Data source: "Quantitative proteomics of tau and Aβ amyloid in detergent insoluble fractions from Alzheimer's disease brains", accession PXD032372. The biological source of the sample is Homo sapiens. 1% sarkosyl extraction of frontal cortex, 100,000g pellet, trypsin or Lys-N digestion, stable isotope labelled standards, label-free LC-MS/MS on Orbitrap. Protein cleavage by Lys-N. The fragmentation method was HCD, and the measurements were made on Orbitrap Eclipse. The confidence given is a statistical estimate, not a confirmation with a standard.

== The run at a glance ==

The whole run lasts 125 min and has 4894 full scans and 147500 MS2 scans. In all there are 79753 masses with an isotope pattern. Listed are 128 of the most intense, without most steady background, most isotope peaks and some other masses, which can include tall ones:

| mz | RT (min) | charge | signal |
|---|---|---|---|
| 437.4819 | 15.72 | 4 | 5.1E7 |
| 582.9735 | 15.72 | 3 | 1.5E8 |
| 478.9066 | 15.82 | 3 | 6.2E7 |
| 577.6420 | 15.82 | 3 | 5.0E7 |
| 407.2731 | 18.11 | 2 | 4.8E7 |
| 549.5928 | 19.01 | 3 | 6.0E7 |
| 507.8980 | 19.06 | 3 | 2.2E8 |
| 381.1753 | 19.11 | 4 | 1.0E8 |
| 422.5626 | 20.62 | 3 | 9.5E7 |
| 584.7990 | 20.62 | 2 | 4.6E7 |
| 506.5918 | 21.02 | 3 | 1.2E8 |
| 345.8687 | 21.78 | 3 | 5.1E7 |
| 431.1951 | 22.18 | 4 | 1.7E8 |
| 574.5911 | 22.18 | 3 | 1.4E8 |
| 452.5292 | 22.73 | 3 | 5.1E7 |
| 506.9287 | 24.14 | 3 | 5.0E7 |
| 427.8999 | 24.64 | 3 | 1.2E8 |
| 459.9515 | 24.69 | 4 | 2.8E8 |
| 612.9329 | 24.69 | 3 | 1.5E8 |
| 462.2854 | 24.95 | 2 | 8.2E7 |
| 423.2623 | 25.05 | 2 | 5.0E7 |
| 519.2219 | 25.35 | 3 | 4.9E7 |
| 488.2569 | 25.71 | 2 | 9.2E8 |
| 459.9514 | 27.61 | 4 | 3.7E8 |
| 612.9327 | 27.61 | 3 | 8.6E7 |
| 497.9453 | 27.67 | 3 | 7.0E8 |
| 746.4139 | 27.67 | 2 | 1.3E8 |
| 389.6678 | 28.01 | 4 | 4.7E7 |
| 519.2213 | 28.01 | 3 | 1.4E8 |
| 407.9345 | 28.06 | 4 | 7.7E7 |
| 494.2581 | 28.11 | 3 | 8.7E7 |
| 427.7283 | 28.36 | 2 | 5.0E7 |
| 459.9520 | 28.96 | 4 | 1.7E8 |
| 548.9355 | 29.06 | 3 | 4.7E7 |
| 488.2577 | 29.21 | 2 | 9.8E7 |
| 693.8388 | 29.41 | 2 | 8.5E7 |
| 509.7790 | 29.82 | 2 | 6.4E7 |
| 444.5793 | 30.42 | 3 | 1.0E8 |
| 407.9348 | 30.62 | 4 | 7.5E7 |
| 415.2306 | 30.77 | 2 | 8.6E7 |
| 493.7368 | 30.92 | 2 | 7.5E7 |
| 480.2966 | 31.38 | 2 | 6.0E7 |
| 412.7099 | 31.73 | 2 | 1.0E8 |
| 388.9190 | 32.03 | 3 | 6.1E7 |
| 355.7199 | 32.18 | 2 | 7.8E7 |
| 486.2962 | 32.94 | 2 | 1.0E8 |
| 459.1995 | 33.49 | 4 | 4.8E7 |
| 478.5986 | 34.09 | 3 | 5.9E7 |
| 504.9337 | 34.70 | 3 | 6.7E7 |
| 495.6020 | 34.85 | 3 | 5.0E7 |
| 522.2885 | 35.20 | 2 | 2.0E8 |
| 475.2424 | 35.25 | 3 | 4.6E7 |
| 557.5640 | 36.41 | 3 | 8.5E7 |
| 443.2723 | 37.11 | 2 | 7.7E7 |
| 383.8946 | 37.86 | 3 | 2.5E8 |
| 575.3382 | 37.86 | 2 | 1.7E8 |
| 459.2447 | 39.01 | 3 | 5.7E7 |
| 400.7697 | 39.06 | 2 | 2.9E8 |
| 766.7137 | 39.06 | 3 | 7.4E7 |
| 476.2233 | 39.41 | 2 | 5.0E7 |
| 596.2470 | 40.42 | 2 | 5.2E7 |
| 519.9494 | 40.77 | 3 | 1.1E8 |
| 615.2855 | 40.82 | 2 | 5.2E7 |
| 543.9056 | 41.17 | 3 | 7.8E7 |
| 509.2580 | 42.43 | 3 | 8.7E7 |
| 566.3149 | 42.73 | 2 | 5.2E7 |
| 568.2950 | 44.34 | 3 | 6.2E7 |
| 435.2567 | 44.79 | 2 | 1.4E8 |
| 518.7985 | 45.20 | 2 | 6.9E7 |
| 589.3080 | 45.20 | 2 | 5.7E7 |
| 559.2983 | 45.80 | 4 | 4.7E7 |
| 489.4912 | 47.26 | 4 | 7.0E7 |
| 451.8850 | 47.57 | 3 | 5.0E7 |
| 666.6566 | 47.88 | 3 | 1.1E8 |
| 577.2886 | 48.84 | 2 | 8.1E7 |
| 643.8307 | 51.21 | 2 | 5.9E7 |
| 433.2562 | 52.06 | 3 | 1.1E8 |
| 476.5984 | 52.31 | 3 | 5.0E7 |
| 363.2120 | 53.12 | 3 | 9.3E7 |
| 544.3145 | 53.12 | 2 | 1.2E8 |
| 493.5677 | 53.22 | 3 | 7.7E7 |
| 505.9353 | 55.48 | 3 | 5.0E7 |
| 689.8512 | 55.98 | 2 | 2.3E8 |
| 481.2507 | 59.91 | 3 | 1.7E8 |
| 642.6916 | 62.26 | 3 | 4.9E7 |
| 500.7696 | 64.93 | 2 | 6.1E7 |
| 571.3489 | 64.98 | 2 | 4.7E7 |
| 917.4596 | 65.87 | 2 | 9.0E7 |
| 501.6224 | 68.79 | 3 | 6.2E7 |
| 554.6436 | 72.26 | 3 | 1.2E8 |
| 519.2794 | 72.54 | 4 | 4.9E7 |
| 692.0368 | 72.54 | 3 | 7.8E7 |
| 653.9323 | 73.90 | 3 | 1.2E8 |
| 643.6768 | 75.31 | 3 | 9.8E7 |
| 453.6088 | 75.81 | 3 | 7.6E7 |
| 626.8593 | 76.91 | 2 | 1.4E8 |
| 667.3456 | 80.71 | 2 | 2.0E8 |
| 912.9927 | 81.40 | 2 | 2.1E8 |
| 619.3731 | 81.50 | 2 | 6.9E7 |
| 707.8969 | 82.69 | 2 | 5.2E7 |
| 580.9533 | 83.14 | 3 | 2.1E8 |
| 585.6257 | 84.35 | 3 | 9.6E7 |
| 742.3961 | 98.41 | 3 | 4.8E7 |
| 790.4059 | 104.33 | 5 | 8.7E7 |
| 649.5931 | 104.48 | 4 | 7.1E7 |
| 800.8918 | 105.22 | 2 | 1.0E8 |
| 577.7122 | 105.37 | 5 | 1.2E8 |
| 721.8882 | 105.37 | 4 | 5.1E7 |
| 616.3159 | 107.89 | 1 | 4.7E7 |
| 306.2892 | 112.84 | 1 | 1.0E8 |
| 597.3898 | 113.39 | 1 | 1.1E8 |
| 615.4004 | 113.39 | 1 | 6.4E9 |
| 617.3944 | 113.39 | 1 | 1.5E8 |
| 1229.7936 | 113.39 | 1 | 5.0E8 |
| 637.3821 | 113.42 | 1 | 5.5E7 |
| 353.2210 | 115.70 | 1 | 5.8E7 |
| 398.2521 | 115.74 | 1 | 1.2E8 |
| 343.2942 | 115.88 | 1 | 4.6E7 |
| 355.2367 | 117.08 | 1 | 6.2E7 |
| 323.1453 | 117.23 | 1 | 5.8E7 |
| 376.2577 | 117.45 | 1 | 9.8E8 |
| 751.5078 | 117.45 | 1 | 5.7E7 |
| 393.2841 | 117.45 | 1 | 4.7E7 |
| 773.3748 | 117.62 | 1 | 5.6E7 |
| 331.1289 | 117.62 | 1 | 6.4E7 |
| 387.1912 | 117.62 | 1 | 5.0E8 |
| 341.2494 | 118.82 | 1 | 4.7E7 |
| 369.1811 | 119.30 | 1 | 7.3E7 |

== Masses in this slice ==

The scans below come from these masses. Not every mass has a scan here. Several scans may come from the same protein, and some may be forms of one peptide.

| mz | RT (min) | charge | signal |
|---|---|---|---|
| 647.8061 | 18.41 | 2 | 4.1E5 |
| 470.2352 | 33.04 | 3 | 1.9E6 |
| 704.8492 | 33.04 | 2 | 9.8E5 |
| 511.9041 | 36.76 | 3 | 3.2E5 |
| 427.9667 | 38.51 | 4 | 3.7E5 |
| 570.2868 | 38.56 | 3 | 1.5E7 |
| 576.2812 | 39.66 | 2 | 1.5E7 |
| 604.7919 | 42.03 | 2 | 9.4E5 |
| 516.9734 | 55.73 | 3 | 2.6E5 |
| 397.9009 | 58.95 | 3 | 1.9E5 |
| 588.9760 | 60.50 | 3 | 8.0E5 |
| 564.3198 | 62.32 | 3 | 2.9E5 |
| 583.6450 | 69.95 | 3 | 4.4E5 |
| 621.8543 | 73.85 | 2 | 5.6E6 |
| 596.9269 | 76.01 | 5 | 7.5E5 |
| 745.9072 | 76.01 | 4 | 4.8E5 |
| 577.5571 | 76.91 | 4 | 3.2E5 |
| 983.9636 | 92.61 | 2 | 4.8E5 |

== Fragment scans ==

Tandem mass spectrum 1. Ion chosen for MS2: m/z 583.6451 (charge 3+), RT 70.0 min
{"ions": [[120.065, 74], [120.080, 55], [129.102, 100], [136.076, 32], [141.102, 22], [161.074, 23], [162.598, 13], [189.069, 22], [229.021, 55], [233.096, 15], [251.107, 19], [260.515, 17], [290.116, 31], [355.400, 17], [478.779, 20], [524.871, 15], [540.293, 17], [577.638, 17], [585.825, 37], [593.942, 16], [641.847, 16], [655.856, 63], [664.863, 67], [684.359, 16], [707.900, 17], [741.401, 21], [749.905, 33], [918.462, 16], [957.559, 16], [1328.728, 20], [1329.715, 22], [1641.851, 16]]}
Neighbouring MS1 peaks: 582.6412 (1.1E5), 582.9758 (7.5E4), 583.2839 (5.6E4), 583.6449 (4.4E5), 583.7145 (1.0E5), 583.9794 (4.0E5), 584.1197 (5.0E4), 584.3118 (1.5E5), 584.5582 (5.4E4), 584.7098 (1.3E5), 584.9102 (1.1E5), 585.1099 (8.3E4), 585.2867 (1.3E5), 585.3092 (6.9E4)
Top candidate: KQDRTLTIVDTGIGMT 0.90
From: Heat shock protein HSP 90-alpha (HSP90AA1, P07900) (or a close relative)
Ions assigned: y1 120.065; b2-H2O++ 120.080; int. GM-CO 161.074; int. GM 189.069; y2-H2O 233.096; y2 251.107; y3-H2O 290.116; b8++ 478.779; parent-H2O+++ 577.638; b10++ 585.825; b12-H2O++ 655.856; b12++ 664.863; b14-NH3++ 741.401; b14++ 749.905; b12 1328.728

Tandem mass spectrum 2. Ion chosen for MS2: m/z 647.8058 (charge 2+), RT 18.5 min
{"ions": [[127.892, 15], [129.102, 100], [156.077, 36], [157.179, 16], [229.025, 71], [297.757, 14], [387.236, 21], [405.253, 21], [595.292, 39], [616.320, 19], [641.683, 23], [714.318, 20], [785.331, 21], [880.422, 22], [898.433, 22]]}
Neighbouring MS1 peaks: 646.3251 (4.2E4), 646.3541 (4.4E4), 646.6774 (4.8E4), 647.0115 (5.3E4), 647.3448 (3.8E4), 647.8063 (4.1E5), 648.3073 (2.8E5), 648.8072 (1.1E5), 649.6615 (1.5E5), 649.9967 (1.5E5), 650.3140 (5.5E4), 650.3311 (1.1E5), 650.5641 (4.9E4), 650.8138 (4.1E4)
Top candidate: unknown

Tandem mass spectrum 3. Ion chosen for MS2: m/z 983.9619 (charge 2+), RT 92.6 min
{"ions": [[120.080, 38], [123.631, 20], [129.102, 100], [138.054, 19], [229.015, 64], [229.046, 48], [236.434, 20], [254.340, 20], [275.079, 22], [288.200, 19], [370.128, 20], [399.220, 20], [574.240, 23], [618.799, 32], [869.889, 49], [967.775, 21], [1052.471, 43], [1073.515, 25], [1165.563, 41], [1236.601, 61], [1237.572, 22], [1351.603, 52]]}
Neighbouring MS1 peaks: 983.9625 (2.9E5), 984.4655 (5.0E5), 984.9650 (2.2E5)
Top candidate: KFLDGNEM[+15.9949]TLADC[+57.0215]NLLP 0.90
From: Chloride intracellular channel protein 4 (CLIC4, Q9Y696)
Ions assigned: imm. F 120.080; int. C[+57.0215]N 275.079; b11++ 618.799; b15++ 869.889; b9 1052.471; b10 1165.563; b11 1236.601; b12 1351.603

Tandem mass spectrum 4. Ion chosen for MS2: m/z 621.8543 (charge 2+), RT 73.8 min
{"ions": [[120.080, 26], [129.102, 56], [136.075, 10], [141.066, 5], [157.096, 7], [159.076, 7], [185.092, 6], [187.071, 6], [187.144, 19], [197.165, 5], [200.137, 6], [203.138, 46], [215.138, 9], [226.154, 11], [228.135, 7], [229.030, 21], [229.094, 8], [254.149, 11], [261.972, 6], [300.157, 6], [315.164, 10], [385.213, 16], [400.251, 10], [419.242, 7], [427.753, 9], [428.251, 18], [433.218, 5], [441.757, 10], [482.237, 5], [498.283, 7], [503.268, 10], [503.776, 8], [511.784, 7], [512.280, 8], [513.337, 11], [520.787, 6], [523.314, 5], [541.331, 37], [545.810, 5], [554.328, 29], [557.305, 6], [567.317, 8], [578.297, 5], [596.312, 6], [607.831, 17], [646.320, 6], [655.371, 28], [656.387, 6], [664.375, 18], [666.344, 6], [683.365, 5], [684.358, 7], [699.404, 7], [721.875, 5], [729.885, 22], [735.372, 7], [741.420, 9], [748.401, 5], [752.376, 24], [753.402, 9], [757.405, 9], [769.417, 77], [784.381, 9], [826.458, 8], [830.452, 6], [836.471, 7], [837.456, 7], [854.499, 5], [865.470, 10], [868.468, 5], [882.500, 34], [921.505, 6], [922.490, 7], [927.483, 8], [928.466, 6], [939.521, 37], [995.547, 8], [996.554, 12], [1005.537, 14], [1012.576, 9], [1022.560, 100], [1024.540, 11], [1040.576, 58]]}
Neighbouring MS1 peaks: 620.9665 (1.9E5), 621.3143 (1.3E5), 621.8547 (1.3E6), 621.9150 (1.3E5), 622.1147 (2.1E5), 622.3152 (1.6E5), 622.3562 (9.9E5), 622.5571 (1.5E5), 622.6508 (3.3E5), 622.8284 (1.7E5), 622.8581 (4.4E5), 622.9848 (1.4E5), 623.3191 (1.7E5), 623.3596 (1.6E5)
Top candidate: KADLINNLGTIA 0.99
From: Heat shock protein HSP 90-alpha (HSP90AA1, P07900) (or a close relative)
Ions assigned: int. GT-H2O 141.066; int. GT 159.076; int. AD 187.071; int. TI-CO 187.144; b2 200.137; y2 203.138; int. TI 215.138; int. IN 228.135; int. NN 229.094; int. ADL 300.157; b3 315.164; b7++ 385.213; a4 400.251; b4 428.251; b8++ 441.757; b10-H2O++ 511.784; b10-NH3++ 512.280; a5 513.337; b10++ 520.787; b5-H2O 523.314; b5 541.331; b6 655.371; y7-H2O 684.358; a7 741.420; b7 769.417; a8 854.499; b8-NH3 865.470; b8 882.500; b9-H2O 921.505; b9-NH3 922.490; b9 939.521; a10 1012.576; b10-H2O 1022.560; b10 1040.576

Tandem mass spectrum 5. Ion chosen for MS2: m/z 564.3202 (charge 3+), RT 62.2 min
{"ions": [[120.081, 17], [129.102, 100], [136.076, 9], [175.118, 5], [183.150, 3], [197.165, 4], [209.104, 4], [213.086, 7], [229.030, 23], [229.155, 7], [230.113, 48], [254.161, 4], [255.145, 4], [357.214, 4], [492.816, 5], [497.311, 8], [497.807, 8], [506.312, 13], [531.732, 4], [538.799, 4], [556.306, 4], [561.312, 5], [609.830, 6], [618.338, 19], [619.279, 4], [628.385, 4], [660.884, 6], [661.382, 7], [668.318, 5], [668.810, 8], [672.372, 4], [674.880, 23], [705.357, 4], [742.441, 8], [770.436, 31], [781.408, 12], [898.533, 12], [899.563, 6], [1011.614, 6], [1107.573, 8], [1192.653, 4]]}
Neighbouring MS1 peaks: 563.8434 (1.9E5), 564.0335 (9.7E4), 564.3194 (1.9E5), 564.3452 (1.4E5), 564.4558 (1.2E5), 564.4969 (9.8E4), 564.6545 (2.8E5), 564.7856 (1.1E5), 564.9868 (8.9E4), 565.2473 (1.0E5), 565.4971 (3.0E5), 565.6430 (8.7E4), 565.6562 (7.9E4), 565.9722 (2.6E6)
Top candidate: KLDSGKELHINLIPN 0.90
From: Heat shock protein HSP 90-alpha (HSP90AA1, P07900) (or a close relative)
Ions assigned: y2-NH3 213.086; y2 230.113; b3 357.214; b10++ 561.312; b11-NH3++ 609.830; b11++ 618.338; b12++ 674.880

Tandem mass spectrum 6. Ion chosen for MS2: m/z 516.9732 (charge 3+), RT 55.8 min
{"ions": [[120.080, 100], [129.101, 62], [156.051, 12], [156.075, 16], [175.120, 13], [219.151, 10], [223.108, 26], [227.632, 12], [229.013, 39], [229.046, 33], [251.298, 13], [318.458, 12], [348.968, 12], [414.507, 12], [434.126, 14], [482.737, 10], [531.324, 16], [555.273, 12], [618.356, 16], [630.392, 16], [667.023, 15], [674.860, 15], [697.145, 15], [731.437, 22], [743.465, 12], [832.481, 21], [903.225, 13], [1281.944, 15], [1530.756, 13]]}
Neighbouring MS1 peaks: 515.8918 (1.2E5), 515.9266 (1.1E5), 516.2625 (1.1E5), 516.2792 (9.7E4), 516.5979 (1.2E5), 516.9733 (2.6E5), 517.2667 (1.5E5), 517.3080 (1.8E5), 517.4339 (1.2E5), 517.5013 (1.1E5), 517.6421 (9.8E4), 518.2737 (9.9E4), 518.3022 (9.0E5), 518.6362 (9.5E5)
Top candidate: KGVVFSVTTVDLKR 0.90
From: Chloride intracellular channel protein 4 (CLIC4, Q9Y696)
Ions assigned: imm. F 120.080; y1 175.120; b5 531.324; b6 618.356; y5 630.392; y6 731.437; y7 832.481

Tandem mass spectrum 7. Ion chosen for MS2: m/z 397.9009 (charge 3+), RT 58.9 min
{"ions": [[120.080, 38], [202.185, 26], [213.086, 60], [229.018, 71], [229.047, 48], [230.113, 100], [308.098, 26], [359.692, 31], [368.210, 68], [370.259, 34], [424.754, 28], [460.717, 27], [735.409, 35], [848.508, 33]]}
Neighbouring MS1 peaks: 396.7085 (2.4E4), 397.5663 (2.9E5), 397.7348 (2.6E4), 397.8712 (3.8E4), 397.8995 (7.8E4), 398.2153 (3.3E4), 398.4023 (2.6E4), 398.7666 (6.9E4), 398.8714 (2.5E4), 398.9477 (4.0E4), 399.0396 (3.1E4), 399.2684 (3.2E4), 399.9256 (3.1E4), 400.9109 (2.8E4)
Top candidate: KELHINLIPN via the M+1 peak 0.85; or something else 0.15
From: Heat shock protein HSP 90-alpha (HSP90AA1, P07900) (or a close relative)
Ions assigned: y2-NH3 213.086; y2 230.113; b6-NH3++ 359.692; b6++ 368.210; b7++ 424.754; b6 735.409; b7 848.508

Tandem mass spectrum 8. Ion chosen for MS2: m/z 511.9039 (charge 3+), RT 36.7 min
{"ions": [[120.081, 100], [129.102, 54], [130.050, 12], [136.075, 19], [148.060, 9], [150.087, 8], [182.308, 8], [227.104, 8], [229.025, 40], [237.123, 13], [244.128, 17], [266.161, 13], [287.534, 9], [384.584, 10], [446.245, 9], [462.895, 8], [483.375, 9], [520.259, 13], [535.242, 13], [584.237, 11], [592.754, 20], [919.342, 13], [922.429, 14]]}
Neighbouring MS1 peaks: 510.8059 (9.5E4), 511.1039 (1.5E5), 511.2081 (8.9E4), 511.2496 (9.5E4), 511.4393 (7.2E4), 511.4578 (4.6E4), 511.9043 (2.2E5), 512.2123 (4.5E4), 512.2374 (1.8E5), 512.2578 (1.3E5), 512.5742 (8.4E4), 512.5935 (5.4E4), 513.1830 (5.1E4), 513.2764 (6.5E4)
Top candidate: KHPESNTAGM[+15.9949]DIFA 0.90
From: Chloride intracellular channel protein 4 (CLIC4, Q9Y696)
Ions assigned: imm. F 120.081; int. PE 227.104; y2 237.123; b2 266.161; b10++ 535.242; b11-NH3++ 584.237; b11++ 592.754; b9 922.429

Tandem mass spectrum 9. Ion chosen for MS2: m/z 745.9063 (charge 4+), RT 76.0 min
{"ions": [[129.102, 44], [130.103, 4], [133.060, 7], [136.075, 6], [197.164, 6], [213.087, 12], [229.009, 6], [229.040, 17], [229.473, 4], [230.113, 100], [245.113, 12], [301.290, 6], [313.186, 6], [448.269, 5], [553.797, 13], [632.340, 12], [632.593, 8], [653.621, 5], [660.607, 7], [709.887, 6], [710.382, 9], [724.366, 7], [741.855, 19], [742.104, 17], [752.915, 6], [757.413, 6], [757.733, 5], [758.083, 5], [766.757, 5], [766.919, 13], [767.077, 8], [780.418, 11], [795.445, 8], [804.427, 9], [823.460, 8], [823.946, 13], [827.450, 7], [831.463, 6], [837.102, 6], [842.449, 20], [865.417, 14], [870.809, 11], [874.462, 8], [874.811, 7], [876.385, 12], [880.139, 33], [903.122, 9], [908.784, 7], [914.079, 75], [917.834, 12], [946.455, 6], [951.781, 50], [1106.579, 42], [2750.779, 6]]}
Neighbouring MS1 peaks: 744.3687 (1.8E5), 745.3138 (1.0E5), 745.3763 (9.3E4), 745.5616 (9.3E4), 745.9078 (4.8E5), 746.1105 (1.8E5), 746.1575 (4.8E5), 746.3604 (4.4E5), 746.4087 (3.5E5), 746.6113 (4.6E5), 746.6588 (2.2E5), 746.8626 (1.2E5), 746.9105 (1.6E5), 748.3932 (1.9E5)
Top candidate: KIRYESLTDPSKLDSGKELHINLIPN 0.90
From: Heat shock protein HSP 90-alpha (HSP90AA1, P07900)
Ions assigned: y1 133.060; imm. Y 136.075; y2-NH3 213.087; y2 230.113; int. PSK 313.186; b9++ 553.797; b12++ 709.887; b13-H2O++ 757.413; b21+++ 804.427; b14++ 823.946; b22+++ 842.449; b23+++ 880.139; b24+++ 917.834; b9 1106.579

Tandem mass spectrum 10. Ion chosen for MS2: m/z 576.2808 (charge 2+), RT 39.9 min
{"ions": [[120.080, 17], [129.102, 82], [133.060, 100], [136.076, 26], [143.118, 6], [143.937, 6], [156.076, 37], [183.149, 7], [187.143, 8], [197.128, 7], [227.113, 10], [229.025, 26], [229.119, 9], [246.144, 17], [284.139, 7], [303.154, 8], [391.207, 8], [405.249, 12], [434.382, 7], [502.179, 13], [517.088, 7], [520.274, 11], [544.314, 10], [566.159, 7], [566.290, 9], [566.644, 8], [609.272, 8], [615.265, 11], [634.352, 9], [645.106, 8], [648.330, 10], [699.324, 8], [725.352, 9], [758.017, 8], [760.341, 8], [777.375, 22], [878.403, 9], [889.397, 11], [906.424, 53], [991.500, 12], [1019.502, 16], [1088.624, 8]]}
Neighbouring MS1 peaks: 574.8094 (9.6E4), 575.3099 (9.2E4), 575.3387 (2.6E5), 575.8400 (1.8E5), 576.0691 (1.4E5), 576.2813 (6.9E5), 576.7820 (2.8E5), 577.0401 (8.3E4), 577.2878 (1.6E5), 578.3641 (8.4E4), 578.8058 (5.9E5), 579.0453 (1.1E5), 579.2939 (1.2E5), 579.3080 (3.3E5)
Top candidate: KYIDQEELN 0.99
From: Heat shock protein HSP 90-alpha (HSP90AA1, P07900) (or a close relative)
Ions assigned: y1 133.060; imm. Y 136.076; y2-NH3 229.119; y2 246.144; b3 405.249; int. DQEE 502.179; b4 520.274; y5-NH3 615.265; b5 648.330; b6-NH3 760.341; b6 777.375; b7-NH3 889.397; b7 906.424; a8 991.500; b8 1019.502

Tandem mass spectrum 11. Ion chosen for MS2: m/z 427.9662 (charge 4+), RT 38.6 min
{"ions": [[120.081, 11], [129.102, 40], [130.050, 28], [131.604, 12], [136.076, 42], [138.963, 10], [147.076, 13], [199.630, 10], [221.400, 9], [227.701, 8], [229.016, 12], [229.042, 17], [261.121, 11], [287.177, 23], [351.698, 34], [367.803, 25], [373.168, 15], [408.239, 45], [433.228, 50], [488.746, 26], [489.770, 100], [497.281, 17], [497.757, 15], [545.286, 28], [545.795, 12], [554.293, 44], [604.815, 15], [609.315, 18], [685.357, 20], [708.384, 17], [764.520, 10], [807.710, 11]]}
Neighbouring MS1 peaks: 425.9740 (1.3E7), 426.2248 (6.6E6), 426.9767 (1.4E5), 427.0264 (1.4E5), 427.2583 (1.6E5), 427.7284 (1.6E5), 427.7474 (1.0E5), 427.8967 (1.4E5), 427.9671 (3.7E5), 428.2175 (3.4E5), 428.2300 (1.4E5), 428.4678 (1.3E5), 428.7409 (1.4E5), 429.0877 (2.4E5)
Top candidate: KEDQTEYLEERRI 0.99
From: Heat shock protein HSP 90-alpha (HSP90AA1, P07900)
Ions assigned: imm. Y 136.076; y4++ 287.177; y5++ 351.698; b3 373.168; y6++ 408.239; y7++ 489.770; y8-H2O++ 545.286; y8++ 554.293; y9++ 604.815; y5-NH3 685.357

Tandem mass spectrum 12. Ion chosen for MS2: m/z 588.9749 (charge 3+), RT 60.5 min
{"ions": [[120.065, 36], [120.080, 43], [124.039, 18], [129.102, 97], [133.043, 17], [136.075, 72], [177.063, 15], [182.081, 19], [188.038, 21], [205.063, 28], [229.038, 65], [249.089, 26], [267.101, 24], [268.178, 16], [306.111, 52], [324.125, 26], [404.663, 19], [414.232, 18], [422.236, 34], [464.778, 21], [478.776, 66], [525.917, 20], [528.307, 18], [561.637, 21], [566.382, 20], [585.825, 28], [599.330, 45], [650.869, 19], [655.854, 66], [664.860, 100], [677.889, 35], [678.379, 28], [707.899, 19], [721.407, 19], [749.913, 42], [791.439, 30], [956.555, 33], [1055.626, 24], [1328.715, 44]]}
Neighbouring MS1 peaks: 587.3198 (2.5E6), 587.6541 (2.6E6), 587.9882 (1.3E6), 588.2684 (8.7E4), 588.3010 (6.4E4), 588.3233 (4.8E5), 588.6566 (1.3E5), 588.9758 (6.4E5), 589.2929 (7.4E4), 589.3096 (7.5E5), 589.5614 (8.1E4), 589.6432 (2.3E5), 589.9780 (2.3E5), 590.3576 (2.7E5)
Against scan 1, this peptide measures about 15.99 Da heavier. Recurring here: scan 1's b8++, b10++, b12, b12++, b14++ and y1. Moved by the same mass: scan 1's y2 to 267.101.
Top candidate: KQDRTLTIVDTGIGM[+15.9949]T 0.99
From: Heat shock protein HSP 90-alpha (HSP90AA1, P07900) (or a close relative)
Ions assigned: y1 120.065; b2-H2O++ 120.080; int. GM[+15.9949] 205.063; y2-H2O 249.089; y2 267.101; y3-H2O 306.111; y3 324.125; b7++ 422.236; b8++ 478.776; b9++ 528.307; b10++ 585.825; b12-H2O++ 655.854; b12++ 664.860; b13++ 721.407; b14++ 749.913; b8 956.555; b9 1055.626; b12 1328.715

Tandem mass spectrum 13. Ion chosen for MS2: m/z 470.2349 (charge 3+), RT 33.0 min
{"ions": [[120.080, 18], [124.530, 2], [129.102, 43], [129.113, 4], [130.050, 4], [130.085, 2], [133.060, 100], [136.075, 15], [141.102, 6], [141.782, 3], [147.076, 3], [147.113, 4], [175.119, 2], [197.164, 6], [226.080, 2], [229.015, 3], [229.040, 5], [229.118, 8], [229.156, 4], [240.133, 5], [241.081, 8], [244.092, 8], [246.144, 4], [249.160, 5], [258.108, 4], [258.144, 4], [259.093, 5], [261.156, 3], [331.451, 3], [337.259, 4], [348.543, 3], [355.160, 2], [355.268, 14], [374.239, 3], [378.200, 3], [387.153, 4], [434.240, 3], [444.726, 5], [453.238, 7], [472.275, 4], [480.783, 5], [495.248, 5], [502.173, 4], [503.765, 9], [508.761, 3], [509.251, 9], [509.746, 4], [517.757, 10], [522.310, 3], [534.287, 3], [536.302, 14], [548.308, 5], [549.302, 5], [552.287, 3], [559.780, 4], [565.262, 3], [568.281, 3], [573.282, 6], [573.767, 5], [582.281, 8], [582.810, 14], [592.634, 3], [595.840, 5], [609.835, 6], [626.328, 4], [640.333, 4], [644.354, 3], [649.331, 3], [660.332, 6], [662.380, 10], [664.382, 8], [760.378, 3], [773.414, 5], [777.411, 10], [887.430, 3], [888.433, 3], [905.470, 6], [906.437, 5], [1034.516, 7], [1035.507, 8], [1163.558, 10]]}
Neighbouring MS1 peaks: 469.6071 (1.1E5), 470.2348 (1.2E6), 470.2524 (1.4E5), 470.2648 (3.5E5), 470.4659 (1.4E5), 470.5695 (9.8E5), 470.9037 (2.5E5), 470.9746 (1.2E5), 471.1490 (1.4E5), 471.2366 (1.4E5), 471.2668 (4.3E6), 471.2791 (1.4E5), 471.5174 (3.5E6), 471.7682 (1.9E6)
Compared with scan 10, this peptide measures about 257.14 Da heavier. Recurring here: that scan's y1 and y2. Moved by the same mass: scan 10's b3 to 662.380 (b5 here), b4 to 777.411 (b6 here), b5 to 905.470 (b7 here), b6 to 1034.516 (b8 here), b7 to 1163.558 (b9 here).
Top candidate: KEKYIDQEELN 0.99
From: Heat shock protein HSP 90-alpha (HSP90AA1, P07900) (or a close relative)
Ions assigned: y1 133.060; imm. Y 136.075; y2-NH3 229.118; b2-H2O 240.133; int. EE-H2O 241.081; int. DQ 244.092; y2 246.144; int. QE 258.108; b2 258.144; int. EE 259.093; b7-NH3++ 444.726; b7++ 453.238; int. DQEE 502.173; b8-NH3++ 509.251; b8++ 517.757; int. EKYI 534.287; b4 549.302; b9-NH3++ 573.767; b9++ 582.281; b5 662.380; b6 777.411; b7 905.470; b8 1034.516; b9 1163.558

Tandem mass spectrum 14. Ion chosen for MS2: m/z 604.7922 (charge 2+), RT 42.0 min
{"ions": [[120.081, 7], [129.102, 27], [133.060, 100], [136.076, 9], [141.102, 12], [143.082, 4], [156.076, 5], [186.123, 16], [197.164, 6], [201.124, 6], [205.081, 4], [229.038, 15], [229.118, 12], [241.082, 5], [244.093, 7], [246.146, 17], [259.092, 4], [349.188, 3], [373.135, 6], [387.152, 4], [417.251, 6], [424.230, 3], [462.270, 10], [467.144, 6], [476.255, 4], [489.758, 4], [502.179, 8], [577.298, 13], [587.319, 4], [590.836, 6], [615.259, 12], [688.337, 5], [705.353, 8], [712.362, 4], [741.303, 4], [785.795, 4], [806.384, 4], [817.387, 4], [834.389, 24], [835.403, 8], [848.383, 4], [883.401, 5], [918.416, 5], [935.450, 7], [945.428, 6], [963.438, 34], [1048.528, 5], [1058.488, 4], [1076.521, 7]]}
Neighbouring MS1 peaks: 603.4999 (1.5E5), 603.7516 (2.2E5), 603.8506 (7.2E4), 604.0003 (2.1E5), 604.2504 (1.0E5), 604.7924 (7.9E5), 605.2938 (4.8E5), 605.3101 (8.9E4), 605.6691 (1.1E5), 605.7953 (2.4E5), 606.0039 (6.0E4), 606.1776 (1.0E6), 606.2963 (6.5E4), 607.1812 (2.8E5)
Relative to scan 10, this peptide measures about 57.02 Da heavier. The peaks in common include that scan's y1 and y2. Moved by the same mass: that scan's b3 to 462.270, b4 to 577.298, b5 to 705.353, b6 to 834.389, b7 to 963.438.
Top candidate: [+57.0215]-KYIDQEELN 0.55; or K[+57.0215]YIDQEELN 0.30; or something else 0.15
Same sequence; the site is what is uncertain.
From: Heat shock protein HSP 90-alpha (HSP90AA1, P07900) (or a close relative)
Ions assigned under the best match: y1 133.060; imm. Y 136.076; b1 186.123; y2-NH3 229.118; int. EE-H2O 241.082; int. DQ 244.093; y2 246.146; int. EE 259.092; b2 349.188; int. DQE 373.135; int. QEE 387.152; b3 462.270; int. DQEE 502.179; b4 577.298; y5-NH3 615.259; b5 705.353; b6 834.389; b7-H2O 945.428; b7 963.438; a8 1048.528; b8 1076.521

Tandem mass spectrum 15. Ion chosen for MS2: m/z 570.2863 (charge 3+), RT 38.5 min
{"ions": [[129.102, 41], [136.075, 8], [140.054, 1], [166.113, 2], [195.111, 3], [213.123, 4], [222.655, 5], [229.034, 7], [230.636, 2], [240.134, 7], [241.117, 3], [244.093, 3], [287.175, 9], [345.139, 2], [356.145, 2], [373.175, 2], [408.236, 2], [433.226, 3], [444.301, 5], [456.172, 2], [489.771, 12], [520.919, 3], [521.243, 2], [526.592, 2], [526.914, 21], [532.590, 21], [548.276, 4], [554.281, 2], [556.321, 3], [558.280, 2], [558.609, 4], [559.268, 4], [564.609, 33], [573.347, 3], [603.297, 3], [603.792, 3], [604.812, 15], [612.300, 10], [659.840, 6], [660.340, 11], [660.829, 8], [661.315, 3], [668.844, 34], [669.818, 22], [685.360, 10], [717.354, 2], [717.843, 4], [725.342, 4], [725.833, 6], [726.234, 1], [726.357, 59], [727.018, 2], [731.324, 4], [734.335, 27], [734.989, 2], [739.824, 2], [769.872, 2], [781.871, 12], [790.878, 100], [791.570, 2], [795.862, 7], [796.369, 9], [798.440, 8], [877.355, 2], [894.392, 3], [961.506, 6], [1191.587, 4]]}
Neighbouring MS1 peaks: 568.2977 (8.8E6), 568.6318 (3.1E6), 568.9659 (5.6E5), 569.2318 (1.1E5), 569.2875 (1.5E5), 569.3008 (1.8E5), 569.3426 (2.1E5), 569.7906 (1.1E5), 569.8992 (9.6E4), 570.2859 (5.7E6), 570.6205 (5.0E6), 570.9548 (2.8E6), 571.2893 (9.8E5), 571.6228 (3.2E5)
Same neutral mass as scan 11, in a different charge state and at about the same time. The peaks in common include scan 11's b3, y4++, y6++, y7++ and y9++.
Top candidate: KEDQTEYLEERRI 0.99
From: Heat shock protein HSP 90-alpha (HSP90AA1, P07900)
Ions assigned: imm. Y 136.075; y3++ 222.655; b2-H2O 240.134; b2-NH3 241.117; int. DQ 244.093; y4++ 287.175; int. DQT 345.139; b3-NH3 356.145; b3 373.175; y6++ 408.236; y3 444.301; y7++ 489.771; y4-NH3 556.321; parent-NH3+++ 564.609; y4 573.347; y9++ 604.812; y10-H2O++ 659.840; y10-NH3++ 660.340; y10++ 668.844; y5-NH3 685.360; y11-H2O++ 717.354; y11-NH3++ 717.843; y11++ 726.357; b6 731.324; y12-H2O++ 781.871; y12++ 790.878; y6-NH3 798.440; b7-NH3 877.355; b7 894.392; y7-NH3 961.506; y9-NH3 1191.587

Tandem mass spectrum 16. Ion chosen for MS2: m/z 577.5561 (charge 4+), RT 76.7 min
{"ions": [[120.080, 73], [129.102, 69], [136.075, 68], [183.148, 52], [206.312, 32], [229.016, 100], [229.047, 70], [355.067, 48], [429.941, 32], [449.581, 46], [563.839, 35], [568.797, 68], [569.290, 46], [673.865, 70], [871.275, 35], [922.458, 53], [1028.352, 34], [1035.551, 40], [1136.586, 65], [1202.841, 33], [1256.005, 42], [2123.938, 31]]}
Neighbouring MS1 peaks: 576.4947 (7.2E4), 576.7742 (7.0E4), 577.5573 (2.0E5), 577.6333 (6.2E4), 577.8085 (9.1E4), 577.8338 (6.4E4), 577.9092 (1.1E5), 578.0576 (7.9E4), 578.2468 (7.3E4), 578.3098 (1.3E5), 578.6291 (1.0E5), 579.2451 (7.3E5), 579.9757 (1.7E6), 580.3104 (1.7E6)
Top candidate: KHSQFIGYPITLFVEKERD 0.60; or something else 0.40
From: Heat shock protein HSP 90-alpha (HSP90AA1, P07900), if the peptide is right
Ions assigned: imm. F 120.080; imm. Y 136.075; y11+++ 449.581; y9++ 568.797; y11++ 673.865; y7 922.458; y9 1136.586

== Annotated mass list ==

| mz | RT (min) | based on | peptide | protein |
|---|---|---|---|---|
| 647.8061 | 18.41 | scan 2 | unassigned | - |
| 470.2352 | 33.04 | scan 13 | KEKYIDQEELN | HSP90AA1 (or a close relative) |
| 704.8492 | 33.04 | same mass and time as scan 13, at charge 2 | KEKYIDQEELN | HSP90AA1 (or a close relative) |
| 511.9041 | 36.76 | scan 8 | KHPESNTAGM[+15.9949]DIFA | CLIC4 |
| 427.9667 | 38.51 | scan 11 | KEDQTEYLEERRI | HSP90AA1 |
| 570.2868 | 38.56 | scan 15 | KEDQTEYLEERRI | HSP90AA1 |
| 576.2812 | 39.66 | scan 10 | KYIDQEELN | HSP90AA1 (or a close relative) |
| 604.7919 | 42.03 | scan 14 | [+57.0215]-KYIDQEELN (site uncertain) | HSP90AA1 (or a close relative) |
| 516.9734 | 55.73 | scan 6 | KGVVFSVTTVDLKR | CLIC4 |
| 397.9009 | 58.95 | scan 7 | KELHINLIPN via the M+1 peak | HSP90AA1 (or a close relative) |
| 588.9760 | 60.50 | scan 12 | KQDRTLTIVDTGIGM[+15.9949]T | HSP90AA1 (or a close relative) |
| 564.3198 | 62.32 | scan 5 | KLDSGKELHINLIPN | HSP90AA1 (or a close relative) |
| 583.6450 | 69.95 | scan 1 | KQDRTLTIVDTGIGMT | HSP90AA1 (or a close relative) |
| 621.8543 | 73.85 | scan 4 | KADLINNLGTIA | HSP90AA1 (or a close relative) |
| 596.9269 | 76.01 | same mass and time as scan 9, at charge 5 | KIRYESLTDPSKLDSGKELHINLIPN | HSP90AA1 |
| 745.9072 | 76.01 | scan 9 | KIRYESLTDPSKLDSGKELHINLIPN | HSP90AA1 |
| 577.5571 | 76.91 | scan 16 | KHSQFIGYPITLFVEKERD (uncertain) | HSP90AA1, if the peptide is right |
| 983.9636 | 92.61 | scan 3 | KFLDGNEM[+15.9949]TLADC[+57.0215]NLLP | CLIC4 |

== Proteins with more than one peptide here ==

- Scans 1, 4, 5, 7, 9, 10, 11, 12, 13, 14 and 15: 8 peptides of Heat shock protein HSP 90-alpha (HSP90AA1, P07900). These scans cover residues 58-111, 191-203 and 281-291 of its 732 residues. 6 of the peptides could also come from a close relative. Scan 16 may belong here too.
- Scans 3, 6 and 8: 3 peptides of Chloride intracellular channel protein 4 (CLIC4, Q9Y696). These scans cover residues 48-61, 110-123 and 177-193 of its 253 residues.